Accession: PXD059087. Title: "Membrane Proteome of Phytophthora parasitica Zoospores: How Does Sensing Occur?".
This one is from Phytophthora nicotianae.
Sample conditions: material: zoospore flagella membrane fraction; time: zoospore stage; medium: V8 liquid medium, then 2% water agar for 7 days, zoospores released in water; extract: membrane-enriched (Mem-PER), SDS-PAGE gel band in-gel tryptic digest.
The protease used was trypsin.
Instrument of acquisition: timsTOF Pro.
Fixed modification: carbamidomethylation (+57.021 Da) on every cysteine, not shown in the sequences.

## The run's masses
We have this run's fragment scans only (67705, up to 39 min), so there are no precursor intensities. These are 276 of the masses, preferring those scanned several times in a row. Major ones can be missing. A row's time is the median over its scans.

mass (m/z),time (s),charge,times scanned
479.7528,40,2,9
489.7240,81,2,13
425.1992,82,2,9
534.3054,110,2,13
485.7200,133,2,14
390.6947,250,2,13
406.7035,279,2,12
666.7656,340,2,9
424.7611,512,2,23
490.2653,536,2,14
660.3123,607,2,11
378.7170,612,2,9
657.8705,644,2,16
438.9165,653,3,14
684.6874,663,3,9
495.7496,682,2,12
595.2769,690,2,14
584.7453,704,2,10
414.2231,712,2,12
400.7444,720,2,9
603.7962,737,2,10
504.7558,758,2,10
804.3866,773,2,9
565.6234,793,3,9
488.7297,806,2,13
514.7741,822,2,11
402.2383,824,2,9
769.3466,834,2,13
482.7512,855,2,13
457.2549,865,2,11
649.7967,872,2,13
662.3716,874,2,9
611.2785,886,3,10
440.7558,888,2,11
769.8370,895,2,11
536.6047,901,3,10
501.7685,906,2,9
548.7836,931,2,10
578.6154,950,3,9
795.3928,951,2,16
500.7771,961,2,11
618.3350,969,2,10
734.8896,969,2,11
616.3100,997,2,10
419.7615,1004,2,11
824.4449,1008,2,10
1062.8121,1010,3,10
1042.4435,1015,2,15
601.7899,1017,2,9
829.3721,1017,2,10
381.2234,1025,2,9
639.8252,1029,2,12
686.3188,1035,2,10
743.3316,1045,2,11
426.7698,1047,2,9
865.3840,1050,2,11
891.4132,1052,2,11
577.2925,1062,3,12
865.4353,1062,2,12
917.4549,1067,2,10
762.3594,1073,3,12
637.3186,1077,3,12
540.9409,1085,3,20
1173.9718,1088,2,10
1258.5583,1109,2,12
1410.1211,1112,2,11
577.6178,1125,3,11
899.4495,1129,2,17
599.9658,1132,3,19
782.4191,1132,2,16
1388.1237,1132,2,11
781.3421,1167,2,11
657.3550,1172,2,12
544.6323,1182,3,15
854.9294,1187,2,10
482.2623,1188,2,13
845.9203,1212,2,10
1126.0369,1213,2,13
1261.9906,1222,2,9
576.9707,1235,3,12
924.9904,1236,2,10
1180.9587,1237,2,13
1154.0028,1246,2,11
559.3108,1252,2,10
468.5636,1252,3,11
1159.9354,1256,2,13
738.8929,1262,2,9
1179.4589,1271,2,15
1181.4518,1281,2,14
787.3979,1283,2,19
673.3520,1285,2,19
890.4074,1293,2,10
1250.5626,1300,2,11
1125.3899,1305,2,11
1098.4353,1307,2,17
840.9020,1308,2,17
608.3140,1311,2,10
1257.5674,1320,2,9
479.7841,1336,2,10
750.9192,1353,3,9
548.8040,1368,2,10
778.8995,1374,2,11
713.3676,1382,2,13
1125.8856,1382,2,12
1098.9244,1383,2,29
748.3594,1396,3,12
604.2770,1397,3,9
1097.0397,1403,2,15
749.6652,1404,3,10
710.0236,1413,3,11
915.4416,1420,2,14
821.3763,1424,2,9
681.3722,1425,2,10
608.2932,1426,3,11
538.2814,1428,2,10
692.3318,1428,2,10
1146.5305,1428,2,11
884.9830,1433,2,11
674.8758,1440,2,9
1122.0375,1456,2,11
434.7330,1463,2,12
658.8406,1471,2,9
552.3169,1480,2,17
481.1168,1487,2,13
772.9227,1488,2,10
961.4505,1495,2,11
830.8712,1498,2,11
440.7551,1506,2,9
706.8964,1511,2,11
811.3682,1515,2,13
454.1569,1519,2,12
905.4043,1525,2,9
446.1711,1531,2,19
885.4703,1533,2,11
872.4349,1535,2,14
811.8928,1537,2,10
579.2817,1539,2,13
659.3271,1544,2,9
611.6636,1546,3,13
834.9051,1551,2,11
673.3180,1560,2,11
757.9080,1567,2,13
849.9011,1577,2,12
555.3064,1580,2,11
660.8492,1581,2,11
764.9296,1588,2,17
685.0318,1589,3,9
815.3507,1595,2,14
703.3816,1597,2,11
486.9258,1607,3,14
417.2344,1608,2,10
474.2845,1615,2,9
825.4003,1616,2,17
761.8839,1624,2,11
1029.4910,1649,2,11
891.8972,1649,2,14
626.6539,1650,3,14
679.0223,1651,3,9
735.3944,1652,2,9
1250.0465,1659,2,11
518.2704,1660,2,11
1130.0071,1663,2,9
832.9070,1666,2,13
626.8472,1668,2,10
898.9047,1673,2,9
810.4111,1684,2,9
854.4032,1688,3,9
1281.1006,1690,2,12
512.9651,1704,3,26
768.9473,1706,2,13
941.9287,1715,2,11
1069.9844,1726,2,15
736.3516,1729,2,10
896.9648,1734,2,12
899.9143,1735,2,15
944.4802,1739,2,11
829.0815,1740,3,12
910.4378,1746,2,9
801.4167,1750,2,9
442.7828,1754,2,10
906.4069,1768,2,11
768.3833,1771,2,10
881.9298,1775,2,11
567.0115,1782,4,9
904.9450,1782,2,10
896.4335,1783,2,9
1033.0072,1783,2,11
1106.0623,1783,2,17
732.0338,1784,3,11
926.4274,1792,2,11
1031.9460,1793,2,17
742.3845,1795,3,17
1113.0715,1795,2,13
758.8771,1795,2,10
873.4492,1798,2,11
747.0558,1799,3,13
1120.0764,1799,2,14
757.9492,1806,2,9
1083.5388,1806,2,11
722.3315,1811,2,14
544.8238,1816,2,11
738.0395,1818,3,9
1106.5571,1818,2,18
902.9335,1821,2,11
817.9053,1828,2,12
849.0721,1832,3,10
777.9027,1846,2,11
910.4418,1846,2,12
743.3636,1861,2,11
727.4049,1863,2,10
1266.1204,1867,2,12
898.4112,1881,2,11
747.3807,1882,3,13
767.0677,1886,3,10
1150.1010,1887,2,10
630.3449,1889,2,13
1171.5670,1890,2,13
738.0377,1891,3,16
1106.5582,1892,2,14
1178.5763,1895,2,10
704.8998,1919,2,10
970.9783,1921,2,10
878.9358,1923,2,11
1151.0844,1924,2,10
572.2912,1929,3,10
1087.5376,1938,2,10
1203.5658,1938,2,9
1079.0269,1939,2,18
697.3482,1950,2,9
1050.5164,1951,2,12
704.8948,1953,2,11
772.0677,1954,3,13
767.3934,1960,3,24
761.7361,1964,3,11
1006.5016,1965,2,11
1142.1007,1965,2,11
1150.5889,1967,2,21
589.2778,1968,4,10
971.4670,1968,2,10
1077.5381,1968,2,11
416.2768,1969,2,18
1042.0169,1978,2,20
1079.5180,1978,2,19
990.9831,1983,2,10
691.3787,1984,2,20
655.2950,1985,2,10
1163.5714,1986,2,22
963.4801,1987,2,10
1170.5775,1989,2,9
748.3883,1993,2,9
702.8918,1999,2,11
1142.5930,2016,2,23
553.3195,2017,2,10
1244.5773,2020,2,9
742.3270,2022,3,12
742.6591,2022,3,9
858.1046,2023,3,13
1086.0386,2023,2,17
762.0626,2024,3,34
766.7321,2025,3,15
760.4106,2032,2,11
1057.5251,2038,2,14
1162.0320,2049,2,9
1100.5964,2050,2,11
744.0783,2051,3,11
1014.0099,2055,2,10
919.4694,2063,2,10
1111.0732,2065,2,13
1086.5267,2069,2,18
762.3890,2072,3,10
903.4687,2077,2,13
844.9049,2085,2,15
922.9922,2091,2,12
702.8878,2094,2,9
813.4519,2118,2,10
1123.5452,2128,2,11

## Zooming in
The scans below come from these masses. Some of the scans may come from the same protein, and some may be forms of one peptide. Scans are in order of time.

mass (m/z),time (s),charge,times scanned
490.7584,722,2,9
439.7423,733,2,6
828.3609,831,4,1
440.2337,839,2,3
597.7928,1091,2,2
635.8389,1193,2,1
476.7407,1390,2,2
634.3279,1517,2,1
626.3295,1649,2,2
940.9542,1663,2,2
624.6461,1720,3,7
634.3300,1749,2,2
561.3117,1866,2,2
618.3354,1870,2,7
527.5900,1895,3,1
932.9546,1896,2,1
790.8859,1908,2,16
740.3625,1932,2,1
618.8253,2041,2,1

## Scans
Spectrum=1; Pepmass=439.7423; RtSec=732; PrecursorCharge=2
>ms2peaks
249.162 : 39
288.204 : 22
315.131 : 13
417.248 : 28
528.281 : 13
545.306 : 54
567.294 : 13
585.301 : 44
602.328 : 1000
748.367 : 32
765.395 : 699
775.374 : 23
Fragment assignments: 288.20 = y2+ +LR, 417.25 = y3+ +E, 545.31 = y4+ +Q, 602.33 = y5+ +G, 765.40 = y6+ +Y, 528.28 = y4-NH3+, 585.30 = y5-NH3+, 748.37 = y6-NH3+, 249.16 = a2+, 315.13 = internal GQE
Match: LYGQELR - very high
Protein: Annexin (Annexin) Family (AM588_10000439, A0A0W8CFB9)

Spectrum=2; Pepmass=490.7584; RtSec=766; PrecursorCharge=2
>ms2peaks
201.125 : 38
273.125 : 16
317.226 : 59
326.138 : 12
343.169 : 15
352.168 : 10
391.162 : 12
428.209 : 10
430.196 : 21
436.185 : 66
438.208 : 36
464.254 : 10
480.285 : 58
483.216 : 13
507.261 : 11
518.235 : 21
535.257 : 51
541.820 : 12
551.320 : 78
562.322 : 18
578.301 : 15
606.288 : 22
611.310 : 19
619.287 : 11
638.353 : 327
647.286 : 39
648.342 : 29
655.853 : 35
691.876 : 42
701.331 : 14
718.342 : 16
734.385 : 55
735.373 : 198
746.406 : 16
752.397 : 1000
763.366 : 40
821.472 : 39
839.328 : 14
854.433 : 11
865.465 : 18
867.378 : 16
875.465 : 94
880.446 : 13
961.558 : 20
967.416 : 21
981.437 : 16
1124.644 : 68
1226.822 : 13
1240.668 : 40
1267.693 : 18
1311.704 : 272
Fragment assignments: 480.29 = y4+, 551.32 = y5+ +A, 638.35 = y6+ +S, 752.40 = y7+ +N, 430.20 = b4+, 763.37 = b7+ +AYV, 734.39 = y7-H2O+, 735.37 = y7-NH3+, 326.14 = b3-NH3+, 483.22 = b5-H2O+, 201.13 = a2+, 436.19 = internal NSAY
Match: N[+0.9840]INSAYVAK - high
Protein: Annexin (Annexin) Family (AM588_10000439, A0A0W8CFB9)

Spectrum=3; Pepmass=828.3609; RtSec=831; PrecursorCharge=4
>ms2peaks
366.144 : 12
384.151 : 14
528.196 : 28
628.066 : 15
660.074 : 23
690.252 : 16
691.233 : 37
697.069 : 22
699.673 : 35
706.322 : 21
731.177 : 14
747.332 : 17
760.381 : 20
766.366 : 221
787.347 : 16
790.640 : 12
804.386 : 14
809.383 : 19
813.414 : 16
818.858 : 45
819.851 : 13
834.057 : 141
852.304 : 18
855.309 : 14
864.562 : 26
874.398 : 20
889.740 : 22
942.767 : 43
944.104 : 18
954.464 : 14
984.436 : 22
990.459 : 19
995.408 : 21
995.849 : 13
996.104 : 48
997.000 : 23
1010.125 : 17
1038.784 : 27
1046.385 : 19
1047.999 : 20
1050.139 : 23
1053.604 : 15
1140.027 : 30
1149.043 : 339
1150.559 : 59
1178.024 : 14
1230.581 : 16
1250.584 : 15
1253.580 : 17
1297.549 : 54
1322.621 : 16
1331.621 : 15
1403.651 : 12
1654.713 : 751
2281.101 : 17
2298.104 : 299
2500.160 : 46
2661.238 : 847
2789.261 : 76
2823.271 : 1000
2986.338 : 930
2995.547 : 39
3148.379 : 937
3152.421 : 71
Fragment assignments: none
Match: no confident match

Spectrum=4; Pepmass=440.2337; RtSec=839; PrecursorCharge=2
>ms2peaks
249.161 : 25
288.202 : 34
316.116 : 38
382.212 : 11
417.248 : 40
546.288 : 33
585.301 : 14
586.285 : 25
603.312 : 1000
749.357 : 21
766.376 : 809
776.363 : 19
Against scan 1, this peptide measures about 0.98 Da heavier. The peaks in common include that scan's y2+ and y3+. Shifted by that mass: that scan's y4+ to 546.29, y5+ to 603.31, y6+ to 766.38.
Fragment assignments: 288.20 = y2+ +LR, 417.25 = y3+ +E, 546.29 = y4+ +Q[+0.9840], 603.31 = y5+ +G, 766.38 = y6+ +Y, 585.30 = y5-H2O+, 586.29 = y5-NH3+, 749.36 = y6-NH3+, 249.16 = a2+, 316.12 = internal GQ[+0.9840]E
Match: LYGQ[+0.9840]ELR - very high
Protein: Annexin (Annexin) Family (AM588_10000439, A0A0W8CFB9)

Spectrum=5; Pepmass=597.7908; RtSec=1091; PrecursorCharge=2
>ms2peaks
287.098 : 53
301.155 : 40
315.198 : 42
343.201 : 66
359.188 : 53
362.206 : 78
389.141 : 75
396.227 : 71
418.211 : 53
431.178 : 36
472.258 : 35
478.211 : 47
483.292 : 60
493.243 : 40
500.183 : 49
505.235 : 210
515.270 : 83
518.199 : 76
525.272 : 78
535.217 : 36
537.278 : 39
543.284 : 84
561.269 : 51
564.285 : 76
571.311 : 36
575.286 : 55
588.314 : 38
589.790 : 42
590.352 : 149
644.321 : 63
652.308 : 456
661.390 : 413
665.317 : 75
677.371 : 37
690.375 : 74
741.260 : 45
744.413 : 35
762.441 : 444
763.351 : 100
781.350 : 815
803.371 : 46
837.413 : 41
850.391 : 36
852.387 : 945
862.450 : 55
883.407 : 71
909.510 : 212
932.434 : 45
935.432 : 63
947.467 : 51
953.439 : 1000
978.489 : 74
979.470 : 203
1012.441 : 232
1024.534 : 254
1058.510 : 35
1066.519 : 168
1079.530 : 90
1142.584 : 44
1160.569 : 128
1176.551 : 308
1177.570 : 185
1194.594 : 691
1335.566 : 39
Fragment assignments: 418.21 = y4+, 505.24 = y5+ +S, 652.31 = y6+ +F, 781.35 = y7+ +E, 852.39 = y8+ +A, 953.44 = y9+ +T, 1066.52 = y10+ +I, 343.20 = b4+, 543.28 = b6+ +AE, 763.35 = y7-H2O+, 935.43 = y9-H2O+, 396.23 = b5-H2O+, 525.27 = b6-H2O+
Match: GAITAEFSGDAR - very high
Protein: Annexin (Annexin) Family (AM588_10000439, A0A0W8CFB9)

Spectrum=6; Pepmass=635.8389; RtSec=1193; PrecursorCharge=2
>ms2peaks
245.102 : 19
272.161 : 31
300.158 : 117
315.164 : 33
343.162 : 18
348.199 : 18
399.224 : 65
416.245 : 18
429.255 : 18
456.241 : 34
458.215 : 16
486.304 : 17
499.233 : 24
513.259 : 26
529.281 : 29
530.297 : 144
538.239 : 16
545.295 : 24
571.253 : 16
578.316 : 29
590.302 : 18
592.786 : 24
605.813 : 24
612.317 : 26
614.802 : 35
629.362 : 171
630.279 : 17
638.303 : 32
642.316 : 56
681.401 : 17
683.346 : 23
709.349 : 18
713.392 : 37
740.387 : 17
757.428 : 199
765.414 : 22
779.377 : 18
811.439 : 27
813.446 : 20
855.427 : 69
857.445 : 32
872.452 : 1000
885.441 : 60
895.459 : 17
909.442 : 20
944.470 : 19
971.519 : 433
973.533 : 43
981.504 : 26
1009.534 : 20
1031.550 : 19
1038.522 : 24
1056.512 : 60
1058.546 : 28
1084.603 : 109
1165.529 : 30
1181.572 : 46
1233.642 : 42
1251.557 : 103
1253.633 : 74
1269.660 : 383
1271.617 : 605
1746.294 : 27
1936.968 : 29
Fragment assignments: 530.30 = y5+, 629.36 = y6+ +V, 757.43 = y7+ +Q, 872.45 = y8+ +D, 971.52 = y9+ +V, 1084.60 = y10+ +L, 578.32 = y11++ +A, 300.16 = b3+ +DAL, 399.22 = b4+ +V, 642.32 = b6+ +DQ, 513.26 = y5-NH3+, 740.39 = y7-NH3+, 855.43 = y8-NH3+, 895.46 = b9-H2O+, 272.16 = a3+, 343.16 = internal VDQ
Match: DALVDQVTANPK - very high
Protein: DOPA 4,5-dioxygenase (L914_10901, W2GNC3)

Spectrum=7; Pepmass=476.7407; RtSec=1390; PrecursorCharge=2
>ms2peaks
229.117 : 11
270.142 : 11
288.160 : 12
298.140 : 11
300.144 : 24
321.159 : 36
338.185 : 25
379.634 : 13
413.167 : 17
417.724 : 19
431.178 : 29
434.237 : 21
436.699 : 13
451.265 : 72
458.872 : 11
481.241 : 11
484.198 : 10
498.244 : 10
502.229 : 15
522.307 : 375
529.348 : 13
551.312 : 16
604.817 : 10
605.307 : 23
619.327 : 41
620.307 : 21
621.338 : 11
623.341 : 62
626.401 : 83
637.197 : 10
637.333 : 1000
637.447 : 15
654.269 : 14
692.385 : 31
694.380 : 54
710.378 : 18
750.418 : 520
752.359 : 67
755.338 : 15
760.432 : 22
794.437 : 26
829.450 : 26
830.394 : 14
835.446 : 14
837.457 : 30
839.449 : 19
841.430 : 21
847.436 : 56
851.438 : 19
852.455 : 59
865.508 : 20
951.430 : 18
Fragment assignments: 338.19 = y2+ +YR, 451.27 = y3+ +L, 522.31 = y4+ +A, 637.33 = y5+ +D, 750.42 = y6+ +L, 837.46 = y7+ +S, 431.18 = b4+, 321.16 = y2-NH3+, 434.24 = y3-NH3+, 619.33 = y5-H2O+, 620.31 = y5-NH3+, 298.14 = b3-H2O+, 413.17 = b4-H2O+, 484.20 = b5-H2O+, 288.16 = a3+, 229.12 = internal LD
Match: DSLDALYR - very high
Protein: Calcium permeable stress-gated cation channel 1 (AM587_10014000, A0A0W8C932)

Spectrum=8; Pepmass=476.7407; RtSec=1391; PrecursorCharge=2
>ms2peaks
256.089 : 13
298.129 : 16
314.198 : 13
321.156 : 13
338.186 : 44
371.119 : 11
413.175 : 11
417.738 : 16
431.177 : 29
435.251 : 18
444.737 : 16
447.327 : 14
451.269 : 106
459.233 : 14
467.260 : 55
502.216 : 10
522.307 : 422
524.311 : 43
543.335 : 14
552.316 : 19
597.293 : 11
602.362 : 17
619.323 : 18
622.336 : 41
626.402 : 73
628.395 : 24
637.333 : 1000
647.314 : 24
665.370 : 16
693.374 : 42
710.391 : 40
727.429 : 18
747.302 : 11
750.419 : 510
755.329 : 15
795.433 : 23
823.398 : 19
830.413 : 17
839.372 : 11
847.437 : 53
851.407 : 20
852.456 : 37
The same precursor as scan 7 and at about the same time. Recurring here: scan 7's b4+, y2+, y3+, y4+, y5+ and y6+.
Fragment assignments: 338.19 = y2+ +YR, 451.27 = y3+ +L, 522.31 = y4+ +A, 637.33 = y5+ +D, 750.42 = y6+ +L, 431.18 = b4+, 502.22 = b5+ +A, 321.16 = y2-NH3+, 619.32 = y5-H2O+, 413.18 = b4-H2O+, 597.29 = b6-H2O+
Match: DSLDALYR - very high
Protein: Calcium permeable stress-gated cation channel 1 (AM587_10014000, A0A0W8C932)

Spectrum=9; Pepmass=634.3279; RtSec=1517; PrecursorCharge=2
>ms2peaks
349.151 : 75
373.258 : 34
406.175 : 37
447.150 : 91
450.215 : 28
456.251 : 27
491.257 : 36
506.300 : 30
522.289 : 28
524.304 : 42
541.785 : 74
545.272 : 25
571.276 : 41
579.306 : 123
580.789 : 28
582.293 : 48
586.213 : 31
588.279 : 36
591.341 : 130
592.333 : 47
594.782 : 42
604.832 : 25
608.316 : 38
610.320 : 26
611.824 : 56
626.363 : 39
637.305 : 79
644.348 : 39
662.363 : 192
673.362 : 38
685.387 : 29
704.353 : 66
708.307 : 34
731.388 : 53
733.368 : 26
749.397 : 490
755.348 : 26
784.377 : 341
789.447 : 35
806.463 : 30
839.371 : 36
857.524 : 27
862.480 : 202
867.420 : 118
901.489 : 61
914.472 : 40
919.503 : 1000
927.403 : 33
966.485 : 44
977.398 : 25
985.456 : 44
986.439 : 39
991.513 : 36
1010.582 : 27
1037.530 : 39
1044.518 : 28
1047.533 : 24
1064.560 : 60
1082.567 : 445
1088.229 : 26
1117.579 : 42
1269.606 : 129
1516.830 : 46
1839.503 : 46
Fragment assignments: 373.26 = y3+ +VVR, 662.36 = y5+ +AW[+31.9898], 749.40 = y6+ +S, 862.48 = y7+ +L, 919.50 = y8+ +G, 1082.57 = y9+ +Y, 541.79 = y9++, 349.15 = b3+ +NAY, 406.18 = b4+ +G, 731.39 = y6-H2O+, 901.49 = y8-H2O+, 1064.56 = y9-H2O+, 588.28 = b6-H2O+
Match: NAYGLSAW[+31.9898]VVR - high
Protein: Annexin (Annexin) Family (AM588_10000439, A0A0W8CFB9)

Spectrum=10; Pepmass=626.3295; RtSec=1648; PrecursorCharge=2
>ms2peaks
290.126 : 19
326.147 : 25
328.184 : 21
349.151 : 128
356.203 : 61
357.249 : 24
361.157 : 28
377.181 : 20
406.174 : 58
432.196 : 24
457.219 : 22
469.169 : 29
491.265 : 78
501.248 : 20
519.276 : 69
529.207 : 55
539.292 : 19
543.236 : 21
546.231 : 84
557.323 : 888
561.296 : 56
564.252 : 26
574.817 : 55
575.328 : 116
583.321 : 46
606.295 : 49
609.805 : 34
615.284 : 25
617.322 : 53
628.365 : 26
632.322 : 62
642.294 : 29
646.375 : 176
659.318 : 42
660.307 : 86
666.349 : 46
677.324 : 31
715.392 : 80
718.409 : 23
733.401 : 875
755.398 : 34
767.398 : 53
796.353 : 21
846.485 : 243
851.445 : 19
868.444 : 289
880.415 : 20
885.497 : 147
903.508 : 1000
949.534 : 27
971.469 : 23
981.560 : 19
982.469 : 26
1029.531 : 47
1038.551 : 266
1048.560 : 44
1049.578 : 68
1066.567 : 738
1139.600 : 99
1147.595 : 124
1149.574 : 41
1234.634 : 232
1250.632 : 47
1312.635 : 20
Compared with scan 9, this peptide measures about 16.00 Da lighter. Shared peaks include that scan's b3+ and b4+. Shifted by that mass: that scan's y5+ to 646.38, y6+ to 733.40, y7+ to 846.49, y8+ to 903.51, y9+ to 1066.57.
Fragment assignments: 575.33 = y4+, 646.38 = y5+ +A, 733.40 = y6+ +S, 846.49 = y7+ +L, 903.51 = y8+ +G, 1066.57 = y9+ +Y, 349.15 = b3+ +NAY, 406.17 = b4+ +G, 606.30 = b6+ +LS, 677.32 = b7+ +A, 557.32 = y4-H2O+, 715.39 = y6-H2O+, 885.50 = y8-H2O+, 1048.56 = y9-H2O+, 501.25 = b5-H2O+, 659.32 = b7-H2O+, 660.31 = b7-NH3+, 617.32 = prec-H2O++
Match: NAYGLSAW[+15.9949]VVR - moderate
Protein: Annexin (Annexin) Family (AM588_10000439, A0A0W8CFB9), if the peptide is right

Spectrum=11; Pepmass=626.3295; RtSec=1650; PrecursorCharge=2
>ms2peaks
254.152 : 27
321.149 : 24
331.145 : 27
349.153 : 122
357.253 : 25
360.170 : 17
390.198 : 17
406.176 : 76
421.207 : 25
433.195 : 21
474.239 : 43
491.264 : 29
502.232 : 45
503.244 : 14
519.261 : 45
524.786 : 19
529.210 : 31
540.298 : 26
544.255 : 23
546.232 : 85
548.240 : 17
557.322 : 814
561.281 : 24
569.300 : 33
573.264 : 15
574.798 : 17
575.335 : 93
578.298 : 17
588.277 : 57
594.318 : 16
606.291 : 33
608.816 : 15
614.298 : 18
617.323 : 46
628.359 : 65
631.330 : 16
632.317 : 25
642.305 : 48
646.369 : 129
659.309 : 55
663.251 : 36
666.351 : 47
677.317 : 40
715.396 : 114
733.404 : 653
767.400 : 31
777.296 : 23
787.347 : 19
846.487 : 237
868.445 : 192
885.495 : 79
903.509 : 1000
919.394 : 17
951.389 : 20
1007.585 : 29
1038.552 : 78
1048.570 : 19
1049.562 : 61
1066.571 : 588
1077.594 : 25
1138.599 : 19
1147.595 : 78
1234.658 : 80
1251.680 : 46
Against scan 9, the neutral mass is about 16.00 Da lighter. The peaks in common include scan 9's b3+ and b4+. Shifted by that mass: scan 9's y5+ to 646.37, y6+ to 733.40, y7+ to 846.49, y8+ to 903.51, y9+ to 1066.57.
Fragment assignments: 575.34 = y4+, 646.37 = y5+ +A, 733.40 = y6+ +S, 846.49 = y7+ +L, 903.51 = y8+ +G, 1066.57 = y9+ +Y, 349.15 = b3+ +NAY, 406.18 = b4+ +G, 519.26 = b5+ +L, 606.29 = b6+ +S, 557.32 = y4-H2O+, 715.40 = y6-H2O+, 885.50 = y8-H2O+, 1048.57 = y9-H2O+, 524.79 = y9-H2O++, 331.15 = b3-H2O+, 502.23 = b5-NH3+, 588.28 = b6-H2O+, 659.31 = b7-H2O+, 491.26 = a5+, 578.30 = a6+, 617.32 = prec-H2O++, 421.21 = internal YGLS, 474.24 = internal LSAW[+15.9949]
Match: NAYGLSAW[+15.9949]VVR - moderate
Protein: Annexin (Annexin) Family (AM588_10000439, A0A0W8CFB9), if the peptide is right

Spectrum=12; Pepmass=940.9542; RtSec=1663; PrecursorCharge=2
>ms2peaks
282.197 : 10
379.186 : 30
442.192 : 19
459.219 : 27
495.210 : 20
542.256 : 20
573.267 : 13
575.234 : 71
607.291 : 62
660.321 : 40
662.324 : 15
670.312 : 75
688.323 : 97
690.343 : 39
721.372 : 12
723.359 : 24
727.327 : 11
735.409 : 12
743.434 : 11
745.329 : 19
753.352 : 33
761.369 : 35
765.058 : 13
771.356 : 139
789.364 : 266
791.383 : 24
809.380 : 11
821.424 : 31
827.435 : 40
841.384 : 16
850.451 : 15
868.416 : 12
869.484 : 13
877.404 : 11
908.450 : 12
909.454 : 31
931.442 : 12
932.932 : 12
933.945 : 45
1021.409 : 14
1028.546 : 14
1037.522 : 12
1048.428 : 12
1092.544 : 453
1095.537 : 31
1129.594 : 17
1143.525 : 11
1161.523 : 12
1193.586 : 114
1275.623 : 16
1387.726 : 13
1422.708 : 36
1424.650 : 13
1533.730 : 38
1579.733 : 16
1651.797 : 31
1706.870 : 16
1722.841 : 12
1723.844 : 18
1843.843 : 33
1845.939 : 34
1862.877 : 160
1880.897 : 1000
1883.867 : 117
Fragment assignments: 607.29 = y5+, 821.42 = y7+ +TI, 908.45 = y8+ +S, 1092.54 = y10+ +PS, 1193.59 = y11+ +T, 1651.80 = y15+, 1722.84 = y16+ +A, 575.23 = b6+, 688.32 = b7+ +L, 789.36 = b8+ +T, 1161.52 = b12+, 1387.73 = b14+ +IL, 1028.55 = y10-CH4SO+, 1129.59 = y11-CH4SO+, 1533.73 = y14-NH3+, 442.19 = b5-H2O+, 670.31 = b7-H2O+, 771.36 = b8-H2O+, 868.42 = b9-H2O+, 1143.53 = b12-H2O+, 660.32 = a7+, 761.37 = a8+, 1880.90 = prec+, 1723.84 = y16+ isotope
Match: SAATEDLTPSSTILDGM[+15.9949]R - very high
Protein: Calcium permeable stress-gated cation channel 1 (AM587_10014000, A0A0W8C932)

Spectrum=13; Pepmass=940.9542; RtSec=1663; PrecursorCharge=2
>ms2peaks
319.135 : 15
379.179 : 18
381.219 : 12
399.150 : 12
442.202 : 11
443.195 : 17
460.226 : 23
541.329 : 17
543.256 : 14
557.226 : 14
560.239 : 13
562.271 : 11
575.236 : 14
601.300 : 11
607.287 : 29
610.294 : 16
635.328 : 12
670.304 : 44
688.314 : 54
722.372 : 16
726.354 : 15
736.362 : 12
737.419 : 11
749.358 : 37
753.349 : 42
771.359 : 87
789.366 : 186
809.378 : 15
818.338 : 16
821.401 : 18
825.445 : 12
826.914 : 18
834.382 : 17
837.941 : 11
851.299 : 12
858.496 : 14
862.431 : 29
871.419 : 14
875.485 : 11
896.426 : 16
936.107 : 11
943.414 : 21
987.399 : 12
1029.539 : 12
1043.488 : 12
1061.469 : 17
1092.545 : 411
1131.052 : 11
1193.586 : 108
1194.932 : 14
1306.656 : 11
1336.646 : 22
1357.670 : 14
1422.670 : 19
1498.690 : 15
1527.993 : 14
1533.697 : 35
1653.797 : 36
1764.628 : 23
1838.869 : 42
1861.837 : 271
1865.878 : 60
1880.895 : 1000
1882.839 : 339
Same precursor as scan 12 and at about the same time. Shared peaks include that scan's b6+, b7+, b8+, y5+, y10+ and y11+.
Fragment assignments: 379.18 = y3+ +GM[+15.9949]R, 607.29 = y5+ +LD, 1092.55 = y10+, 1193.59 = y11+ +T, 1306.66 = y12+ +L, 575.24 = b6+, 688.31 = b7+ +L, 789.37 = b8+ +T, 1533.70 = y14-NH3+, 442.20 = b5-H2O+, 557.23 = b6-H2O+, 670.30 = b7-H2O+, 771.36 = b8-H2O+, 1880.90 = prec+
Match: SAATEDLTPSSTILDGM[+15.9949]R - high
Protein: Calcium permeable stress-gated cation channel 1 (AM587_10014000, A0A0W8C932)

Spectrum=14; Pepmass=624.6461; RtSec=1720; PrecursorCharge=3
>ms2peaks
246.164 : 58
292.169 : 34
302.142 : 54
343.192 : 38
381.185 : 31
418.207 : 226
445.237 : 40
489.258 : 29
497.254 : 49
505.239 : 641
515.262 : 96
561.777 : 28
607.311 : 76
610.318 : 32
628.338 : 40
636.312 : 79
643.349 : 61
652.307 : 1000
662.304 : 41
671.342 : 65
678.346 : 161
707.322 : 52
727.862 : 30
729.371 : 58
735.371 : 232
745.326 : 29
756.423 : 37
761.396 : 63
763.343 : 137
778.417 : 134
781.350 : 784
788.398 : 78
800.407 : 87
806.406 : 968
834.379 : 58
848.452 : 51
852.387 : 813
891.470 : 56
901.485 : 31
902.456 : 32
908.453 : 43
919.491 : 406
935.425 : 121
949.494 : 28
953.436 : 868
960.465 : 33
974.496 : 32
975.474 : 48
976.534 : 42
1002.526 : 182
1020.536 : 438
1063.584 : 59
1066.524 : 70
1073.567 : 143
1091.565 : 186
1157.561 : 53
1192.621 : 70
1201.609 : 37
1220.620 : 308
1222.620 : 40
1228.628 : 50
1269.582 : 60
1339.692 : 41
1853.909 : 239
Against scan 5, the neutral mass is about 677.35 Da heavier. Recurring here: that scan's y4+, y5+, y6+, y7+, y8+, y9+ and y10+. Shifted by that mass: that scan's b4+ to 1020.54 (b10+ here), b6+ to 1220.62 (b12+ here).
Fragment assignments: 418.21 = y4+, 505.24 = y5+ +S, 652.31 = y6+ +F, 781.35 = y7+ +E, 852.39 = y8+ +A, 953.44 = y9+ +T, 1066.52 = y10+ +I, 292.17 = b2+ +YK, 607.31 = b5+ +TDV, 678.35 = b6+ +A, 735.37 = b7+ +G, 806.41 = b8+ +A, 919.49 = b9+ +I, 1020.54 = b10+ +T, 1091.57 = b11+ +A, 1220.62 = b12+ +E, 727.86 = b14++ +FS, 763.34 = y7-H2O+, 834.38 = y8-H2O+, 935.43 = y9-H2O+, 788.40 = b8-H2O+, 901.49 = b9-H2O+, 902.46 = b9-NH3+, 1002.53 = b10-H2O+, 1073.57 = b11-H2O+, 778.42 = a8+, 1063.58 = a11+, 1192.62 = a12+
Match: YKTDVAGAITAEFSGDAR - very high
Protein: Annexin (Annexin) Family (AM588_10000439, A0A0W8CFB9)

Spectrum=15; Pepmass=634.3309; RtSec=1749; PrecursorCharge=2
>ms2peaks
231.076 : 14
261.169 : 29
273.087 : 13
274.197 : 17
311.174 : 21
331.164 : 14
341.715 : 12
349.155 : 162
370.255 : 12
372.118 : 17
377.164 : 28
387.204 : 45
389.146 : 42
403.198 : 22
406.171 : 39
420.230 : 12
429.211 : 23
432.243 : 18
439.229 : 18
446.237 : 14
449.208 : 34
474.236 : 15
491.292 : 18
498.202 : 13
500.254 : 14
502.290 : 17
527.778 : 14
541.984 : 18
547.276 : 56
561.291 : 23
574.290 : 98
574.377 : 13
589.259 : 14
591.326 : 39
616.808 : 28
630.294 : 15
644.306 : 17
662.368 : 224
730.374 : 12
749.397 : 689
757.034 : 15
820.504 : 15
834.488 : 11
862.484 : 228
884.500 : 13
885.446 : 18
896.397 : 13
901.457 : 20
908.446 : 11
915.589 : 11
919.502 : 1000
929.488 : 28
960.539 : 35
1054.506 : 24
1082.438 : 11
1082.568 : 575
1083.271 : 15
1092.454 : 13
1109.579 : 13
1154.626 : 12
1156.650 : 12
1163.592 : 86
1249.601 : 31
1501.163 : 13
Same precursor as scan 9, but 4 min later. The peaks in common include that scan's b3+, b4+, y5+, y6+, y7+, y8+ and y9+.
Fragment assignments: 591.33 = y4+, 662.37 = y5+ +A, 749.40 = y6+ +S, 862.48 = y7+ +L, 919.50 = y8+ +G, 1082.57 = y9+ +Y, 349.16 = b3+ +NAY, 406.17 = b4+ +G, 389.15 = b4-NH3+, 589.26 = b6-NH3+
Match: NAYGLSAW[+31.9898]VVR - high
Protein: Annexin (Annexin) Family (AM588_10000439, A0A0W8CFB9)

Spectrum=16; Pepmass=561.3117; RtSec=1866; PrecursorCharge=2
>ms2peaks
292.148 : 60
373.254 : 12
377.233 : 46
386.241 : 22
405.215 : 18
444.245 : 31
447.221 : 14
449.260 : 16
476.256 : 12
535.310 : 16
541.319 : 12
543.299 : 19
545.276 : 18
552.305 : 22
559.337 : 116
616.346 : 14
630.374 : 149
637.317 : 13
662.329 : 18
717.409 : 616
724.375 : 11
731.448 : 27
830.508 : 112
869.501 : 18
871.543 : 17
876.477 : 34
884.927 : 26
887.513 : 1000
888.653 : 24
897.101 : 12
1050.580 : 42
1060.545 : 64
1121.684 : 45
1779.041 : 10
Fragment assignments: 373.25 = y3+ +VVR, 559.34 = y4+ +W, 630.37 = y5+ +A, 717.41 = y6+ +S, 887.51 = y8+ +GL, 1050.58 = y9+ +Y, 405.22 = b4+, 869.50 = y8-H2O+, 545.28 = b6-H2O+, 552.31 = prec-H2O++
Match: AYGLSAWVVR - very high
Protein: Annexin (Annexin) Family (AM588_10000439, A0A0W8CFB9)

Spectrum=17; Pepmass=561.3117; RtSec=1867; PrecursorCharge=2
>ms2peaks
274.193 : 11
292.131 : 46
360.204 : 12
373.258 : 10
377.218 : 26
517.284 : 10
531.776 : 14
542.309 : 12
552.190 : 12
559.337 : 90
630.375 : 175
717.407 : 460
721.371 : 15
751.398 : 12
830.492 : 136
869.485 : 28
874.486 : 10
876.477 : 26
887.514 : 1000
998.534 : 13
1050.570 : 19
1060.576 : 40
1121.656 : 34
The same precursor as scan 16 and at about the same time. Recurring here: that scan's y3+, y4+, y5+, y6+, y8+ and y9+.
Fragment assignments: 373.26 = y3+ +VVR, 559.34 = y4+ +W, 630.38 = y5+ +A, 717.41 = y6+ +S, 830.49 = y7+ +L, 887.51 = y8+ +G, 1050.57 = y9+ +Y, 292.13 = b3+ +AYG, 542.31 = y4-NH3+, 517.28 = y9-NH3++
Match: AYGLSAWVVR - very high
Protein: Annexin (Annexin) Family (AM588_10000439, A0A0W8CFB9)

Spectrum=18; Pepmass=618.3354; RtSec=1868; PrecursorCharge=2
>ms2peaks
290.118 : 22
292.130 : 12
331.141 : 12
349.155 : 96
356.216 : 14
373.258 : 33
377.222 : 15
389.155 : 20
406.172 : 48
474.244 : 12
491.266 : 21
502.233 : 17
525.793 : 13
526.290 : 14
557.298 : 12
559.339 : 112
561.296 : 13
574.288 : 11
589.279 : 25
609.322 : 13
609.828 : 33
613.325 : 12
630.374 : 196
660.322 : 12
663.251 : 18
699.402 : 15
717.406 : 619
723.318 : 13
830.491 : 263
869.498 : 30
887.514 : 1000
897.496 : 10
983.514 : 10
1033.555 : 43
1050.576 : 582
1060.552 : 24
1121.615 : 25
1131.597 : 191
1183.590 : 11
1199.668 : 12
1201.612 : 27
Relative to scan 9, the neutral mass is about 31.98 Da lighter. Recurring here: that scan's b3+, b4+ and y3+. Shifted by that mass: that scan's y5+ to 630.37, y6+ to 717.41, y7+ to 830.49, y8+ to 887.51, y9+ to 1050.58.
Fragment assignments: 373.26 = y3+ +VVR, 559.34 = y4+ +W, 630.37 = y5+ +A, 717.41 = y6+ +S, 830.49 = y7+ +L, 887.51 = y8+ +G, 1050.58 = y9+ +Y, 525.79 = y9++, 1121.62 = y10+ +A, 349.16 = b3+ +NAY, 406.17 = b4+ +G, 699.40 = y6-H2O+, 869.50 = y8-H2O+, 1033.56 = y9-NH3+, 331.14 = b3-H2O+, 502.23 = b5-NH3+, 609.32 = prec-H2O++, 292.13 = internal AYG, 526.29 = y9++ isotope
Match: NAYGLSAWVVR - very high
Protein: Annexin (Annexin) Family (AM588_10000439, A0A0W8CFB9)

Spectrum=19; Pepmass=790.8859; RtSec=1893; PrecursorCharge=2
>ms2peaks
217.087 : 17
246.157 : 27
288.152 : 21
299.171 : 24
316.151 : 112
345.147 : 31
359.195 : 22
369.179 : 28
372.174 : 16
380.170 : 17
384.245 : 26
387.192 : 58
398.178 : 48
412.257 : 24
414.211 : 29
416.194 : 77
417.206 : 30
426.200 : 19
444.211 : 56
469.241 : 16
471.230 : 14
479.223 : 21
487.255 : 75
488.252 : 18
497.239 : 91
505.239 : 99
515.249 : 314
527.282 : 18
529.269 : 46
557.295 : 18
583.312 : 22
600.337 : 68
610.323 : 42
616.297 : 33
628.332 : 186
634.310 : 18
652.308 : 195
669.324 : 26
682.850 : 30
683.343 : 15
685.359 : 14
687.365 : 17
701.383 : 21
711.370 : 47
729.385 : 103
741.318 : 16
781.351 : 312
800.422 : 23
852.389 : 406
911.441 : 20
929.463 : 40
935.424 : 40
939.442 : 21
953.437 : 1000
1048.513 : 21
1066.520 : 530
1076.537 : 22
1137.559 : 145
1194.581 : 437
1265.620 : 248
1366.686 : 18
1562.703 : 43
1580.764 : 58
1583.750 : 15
Relative to scan 14, the neutral mass is about 291.16 Da lighter. Shared peaks include that scan's y5+, y6+, y7+, y8+, y9+ and y10+. Shifted by that mass: scan 14's b5+ to 316.15 (b3+ here), b6+ to 387.19 (b4+ here), b7+ to 444.21 (b5+ here), b8+ to 515.25 (b6+ here), b9+ to 628.33 (b7+ here).
Fragment assignments: 246.16 = y2+ +AR, 505.24 = y5+ +SGD, 652.31 = y6+ +F, 781.35 = y7+ +E, 852.39 = y8+ +A, 953.44 = y9+ +T, 1066.52 = y10+ +I, 1137.56 = y11+ +A, 1194.58 = y12+ +G, 1265.62 = y13+ +A, 682.85 = y14++ +V, 316.15 = b3+ +TDV, 387.19 = b4+ +A, 444.21 = b5+ +G, 515.25 = b6+ +A, 628.33 = b7+ +I, 729.39 = b8+ +T, 800.42 = b9+ +A, 929.46 = b10+ +E, 1076.54 = b11+ +F, 935.42 = y9-H2O+, 1048.51 = y10-H2O+, 369.18 = b4-H2O+, 426.20 = b5-H2O+, 497.24 = b6-H2O+, 610.32 = b7-H2O+, 711.37 = b8-H2O+, 359.20 = a4+, 487.26 = a6+, 600.34 = a7+, 701.38 = a8+, 1580.76 = prec+, 299.17 = internal VAGA
Match: TDVAGAITAEFSGDAR - very high
Protein: Annexin (Annexin) Family (AM588_10000439, A0A0W8CFB9)

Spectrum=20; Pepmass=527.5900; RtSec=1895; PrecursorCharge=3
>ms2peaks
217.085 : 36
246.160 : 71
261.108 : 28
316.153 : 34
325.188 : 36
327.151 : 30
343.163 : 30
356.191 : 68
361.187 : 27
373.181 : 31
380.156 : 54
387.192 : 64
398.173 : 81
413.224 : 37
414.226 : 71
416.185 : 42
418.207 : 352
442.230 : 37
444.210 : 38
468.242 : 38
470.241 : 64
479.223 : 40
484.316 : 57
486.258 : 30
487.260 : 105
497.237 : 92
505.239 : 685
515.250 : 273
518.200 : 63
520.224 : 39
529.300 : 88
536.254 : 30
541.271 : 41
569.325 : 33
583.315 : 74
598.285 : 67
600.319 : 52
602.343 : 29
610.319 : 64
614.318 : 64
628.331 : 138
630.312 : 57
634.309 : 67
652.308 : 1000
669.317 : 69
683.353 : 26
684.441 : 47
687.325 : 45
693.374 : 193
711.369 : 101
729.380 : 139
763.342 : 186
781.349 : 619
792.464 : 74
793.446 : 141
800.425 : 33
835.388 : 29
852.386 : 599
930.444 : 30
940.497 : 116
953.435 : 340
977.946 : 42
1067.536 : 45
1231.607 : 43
The same neutral mass as scan 19, in a different charge state and at about the same time. The peaks in common include scan 19's b8+, b9+, y2+, y5+, y6+, y7+, y8+ and y9+.
Fragment assignments: 246.16 = y2+ +AR, 361.19 = y3+ +D, 418.21 = y4+ +G, 505.24 = y5+ +S, 652.31 = y6+ +F, 781.35 = y7+ +E, 852.39 = y8+ +A, 953.44 = y9+ +T, 217.09 = b2+ +TD, 316.15 = b3+ +V, 387.19 = b4+ +A, 444.21 = b5+ +G, 515.25 = b6+ +A, 628.33 = b7+ +I, 729.38 = b8+ +T, 800.43 = b9+ +A, 634.31 = y6-H2O+, 763.34 = y7-H2O+, 497.24 = b6-H2O+, 610.32 = b7-H2O+, 711.37 = b8-H2O+, 343.16 = internal DVAG
Match: TDVAGAITAEFSGDAR - very high
Protein: Annexin (Annexin) Family (AM588_10000439, A0A0W8CFB9)

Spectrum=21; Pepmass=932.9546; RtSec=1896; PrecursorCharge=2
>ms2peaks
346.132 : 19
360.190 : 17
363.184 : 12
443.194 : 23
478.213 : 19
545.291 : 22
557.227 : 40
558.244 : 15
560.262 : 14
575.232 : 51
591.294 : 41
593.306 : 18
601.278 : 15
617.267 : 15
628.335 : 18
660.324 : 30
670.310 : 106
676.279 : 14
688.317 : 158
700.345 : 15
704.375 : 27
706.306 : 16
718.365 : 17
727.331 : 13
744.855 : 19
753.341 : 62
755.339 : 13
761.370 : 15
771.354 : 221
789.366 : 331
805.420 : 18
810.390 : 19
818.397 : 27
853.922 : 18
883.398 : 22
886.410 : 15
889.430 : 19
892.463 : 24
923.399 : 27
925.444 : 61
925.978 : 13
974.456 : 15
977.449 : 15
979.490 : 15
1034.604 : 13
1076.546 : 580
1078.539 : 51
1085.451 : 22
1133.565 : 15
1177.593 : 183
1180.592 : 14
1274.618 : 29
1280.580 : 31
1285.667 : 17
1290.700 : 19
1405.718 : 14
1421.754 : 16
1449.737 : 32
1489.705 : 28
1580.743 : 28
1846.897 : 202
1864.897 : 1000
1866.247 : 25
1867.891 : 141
Compared with scan 12, this peptide measures about 16.00 Da lighter. The peaks in common include that scan's b6+, b7+ and b8+. Moved by the same mass: that scan's y5+ to 591.29, y7+ to 805.42, y8+ to 892.46, y10+ to 1076.55, y11+ to 1177.59.
Fragment assignments: 363.18 = y3+ +GMR, 478.21 = y4+ +D, 591.29 = y5+ +L, 704.38 = y6+ +I, 805.42 = y7+ +T, 892.46 = y8+ +S, 979.49 = y9+ +S, 1076.55 = y10+ +P, 1177.59 = y11+ +T, 1405.72 = y13+ +DL, 818.40 = y15++ +TE, 853.92 = y16++ +A, 889.43 = y17++ +A, 575.23 = b6+, 688.32 = b7+ +L, 789.37 = b8+ +T, 886.41 = b9+ +P, 1274.62 = b13+, 557.23 = b6-H2O+, 670.31 = b7-H2O+, 771.35 = b8-H2O+, 660.32 = a7+, 761.37 = a8+, 1864.90 = prec+
Match: SAATEDLTPSSTILDGMR - very high
Protein: Calcium permeable stress-gated cation channel 1 (AM587_10014000, A0A0W8C932)

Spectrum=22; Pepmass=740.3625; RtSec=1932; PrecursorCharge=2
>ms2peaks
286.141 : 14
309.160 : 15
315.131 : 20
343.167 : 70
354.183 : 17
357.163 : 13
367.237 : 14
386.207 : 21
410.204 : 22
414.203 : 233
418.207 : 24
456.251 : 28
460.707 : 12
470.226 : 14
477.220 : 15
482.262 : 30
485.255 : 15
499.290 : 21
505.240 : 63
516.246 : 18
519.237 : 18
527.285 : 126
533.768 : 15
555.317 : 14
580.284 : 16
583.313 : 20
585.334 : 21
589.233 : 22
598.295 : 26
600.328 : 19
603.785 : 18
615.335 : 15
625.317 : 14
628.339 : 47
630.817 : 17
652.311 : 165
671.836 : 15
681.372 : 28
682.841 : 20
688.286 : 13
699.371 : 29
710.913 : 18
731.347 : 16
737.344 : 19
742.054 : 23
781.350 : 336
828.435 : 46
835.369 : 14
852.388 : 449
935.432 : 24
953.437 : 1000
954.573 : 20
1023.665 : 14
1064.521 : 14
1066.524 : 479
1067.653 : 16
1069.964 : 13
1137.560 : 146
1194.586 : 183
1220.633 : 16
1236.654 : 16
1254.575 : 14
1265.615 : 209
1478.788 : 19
Compared with scan 20, the neutral mass is about 101.04 Da lighter. Shared peaks include scan 20's y4+, y5+, y6+, y7+, y8+ and y9+. Moved by the same mass: scan 20's b5+ to 343.17 (b4+ here), b6+ to 414.20 (b5+ here), b7+ to 527.29 (b6+ here), b8+ to 628.34 (b7+ here), b9+ to 699.37 (b8+ here).
Fragment assignments: 418.21 = y4+, 505.24 = y5+ +S, 652.31 = y6+ +F, 781.35 = y7+ +E, 852.39 = y8+ +A, 953.44 = y9+ +T, 477.22 = y9++, 1066.52 = y10+ +I, 533.77 = y10++, 1137.56 = y11+ +A, 1194.59 = y12+ +G, 1265.62 = y13+ +A, 682.84 = y14++ +V, 286.14 = b3+ +DVA, 343.17 = b4+ +G, 414.20 = b5+ +A, 527.29 = b6+ +I, 628.34 = b7+ +T, 699.37 = b8+ +A, 835.37 = y8-NH3+, 935.43 = y9-H2O+, 681.37 = b8-H2O+, 386.21 = a5+, 499.29 = a6+, 731.35 = prec-H2O++
Match: DVAGAITAEFSGDAR - very high
Protein: Annexin (Annexin) Family (AM588_10000439, A0A0W8CFB9)

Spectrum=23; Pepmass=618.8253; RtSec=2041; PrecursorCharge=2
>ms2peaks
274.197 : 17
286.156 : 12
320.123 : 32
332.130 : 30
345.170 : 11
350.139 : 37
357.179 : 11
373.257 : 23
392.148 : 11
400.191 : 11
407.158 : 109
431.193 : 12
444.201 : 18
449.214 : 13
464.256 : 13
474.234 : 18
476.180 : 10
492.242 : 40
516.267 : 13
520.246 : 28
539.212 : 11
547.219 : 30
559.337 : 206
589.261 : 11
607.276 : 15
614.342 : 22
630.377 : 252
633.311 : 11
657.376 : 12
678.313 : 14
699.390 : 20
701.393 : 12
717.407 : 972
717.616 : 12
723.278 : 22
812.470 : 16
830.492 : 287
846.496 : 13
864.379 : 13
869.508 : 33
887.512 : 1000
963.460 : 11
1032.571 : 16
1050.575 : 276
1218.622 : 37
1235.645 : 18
Compared with scan 18, this peptide measures about 0.98 Da heavier. The peaks in common include that scan's y3+, y4+, y5+, y6+, y7+, y8+ and y9+. Moved by the same mass: scan 18's b3+ to 350.14, b4+ to 407.16.
Fragment assignments: 373.26 = y3+ +VVR, 559.34 = y4+ +W, 630.38 = y5+ +A, 717.41 = y6+ +S, 830.49 = y7+ +L, 887.51 = y8+ +G, 1050.58 = y9+ +Y, 350.14 = b3+ +N[+0.9840]AY, 407.16 = b4+ +G, 520.25 = b5+ +L, 607.28 = b6+ +S, 678.31 = b7+ +A, 963.46 = b9+ +WV, 699.39 = y6-H2O+, 869.51 = y8-H2O+, 1032.57 = y9-H2O+, 589.26 = b6-H2O+, 286.16 = internal WV
Match: N[+0.9840]AYGLSAWVVR - very high
Protein: Annexin (Annexin) Family (AM588_10000439, A0A0W8CFB9)

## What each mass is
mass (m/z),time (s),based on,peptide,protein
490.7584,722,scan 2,N[+0.9840]INSAYVAK,Annexin (Annexin) Family (A0A0W8CFB9)
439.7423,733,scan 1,LYGQELR,Annexin (Annexin) Family (A0A0W8CFB9)
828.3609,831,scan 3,unlabelled,-
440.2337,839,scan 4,LYGQ[+0.9840]ELR,Annexin (Annexin) Family (A0A0W8CFB9)
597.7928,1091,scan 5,GAITAEFSGDAR,Annexin (Annexin) Family (A0A0W8CFB9)
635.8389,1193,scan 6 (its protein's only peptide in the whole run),DALVDQVTANPK,"DOPA 4,5-dioxygenase (W2GNC3) (rests on one peptide)"
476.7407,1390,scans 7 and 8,DSLDALYR,Calcium permeable stress-gated cation channel 1 (A0A0W8C932)
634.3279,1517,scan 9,NAYGLSAW[+31.9898]VVR,Annexin (Annexin) Family (A0A0W8CFB9)
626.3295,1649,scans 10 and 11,NAYGLSAW[+15.9949]VVR (uncertain),"Annexin (Annexin) Family (A0A0W8CFB9), if the peptide is right"
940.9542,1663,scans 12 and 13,SAATEDLTPSSTILDGM[+15.9949]R,Calcium permeable stress-gated cation channel 1 (A0A0W8C932)
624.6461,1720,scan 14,YKTDVAGAITAEFSGDAR,Annexin (Annexin) Family (A0A0W8CFB9)
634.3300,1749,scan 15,NAYGLSAW[+31.9898]VVR,Annexin (Annexin) Family (A0A0W8CFB9)
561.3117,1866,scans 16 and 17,AYGLSAWVVR,Annexin (Annexin) Family (A0A0W8CFB9)
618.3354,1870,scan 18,NAYGLSAWVVR,Annexin (Annexin) Family (A0A0W8CFB9)
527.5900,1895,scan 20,TDVAGAITAEFSGDAR,Annexin (Annexin) Family (A0A0W8CFB9)
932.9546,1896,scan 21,SAATEDLTPSSTILDGMR,Calcium permeable stress-gated cation channel 1 (A0A0W8C932)
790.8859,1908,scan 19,TDVAGAITAEFSGDAR,Annexin (Annexin) Family (A0A0W8CFB9)
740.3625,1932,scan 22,DVAGAITAEFSGDAR,Annexin (Annexin) Family (A0A0W8CFB9)
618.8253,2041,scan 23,N[+0.9840]AYGLSAWVVR,Annexin (Annexin) Family (A0A0W8CFB9)

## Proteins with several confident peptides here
- Scans 1, 2, 4, 5, 9, 14, 15, 16, 17, 18, 19, 20, 22 and 23: 8 peptides of Annexin (Annexin) Family (AM588_10000439, A0A0W8CFB9). These scans cover residues 201-227, 258-268 and 283-289 of its 408 residues. Scans 10 and 11 may belong here too.
- Scans 7, 8, 12, 13 and 21: 2 peptides of Calcium permeable stress-gated cation channel 1 (AM587_10014000, A0A0W8C932). These scans cover residues 14-31 and 134-141 of its 857 residues.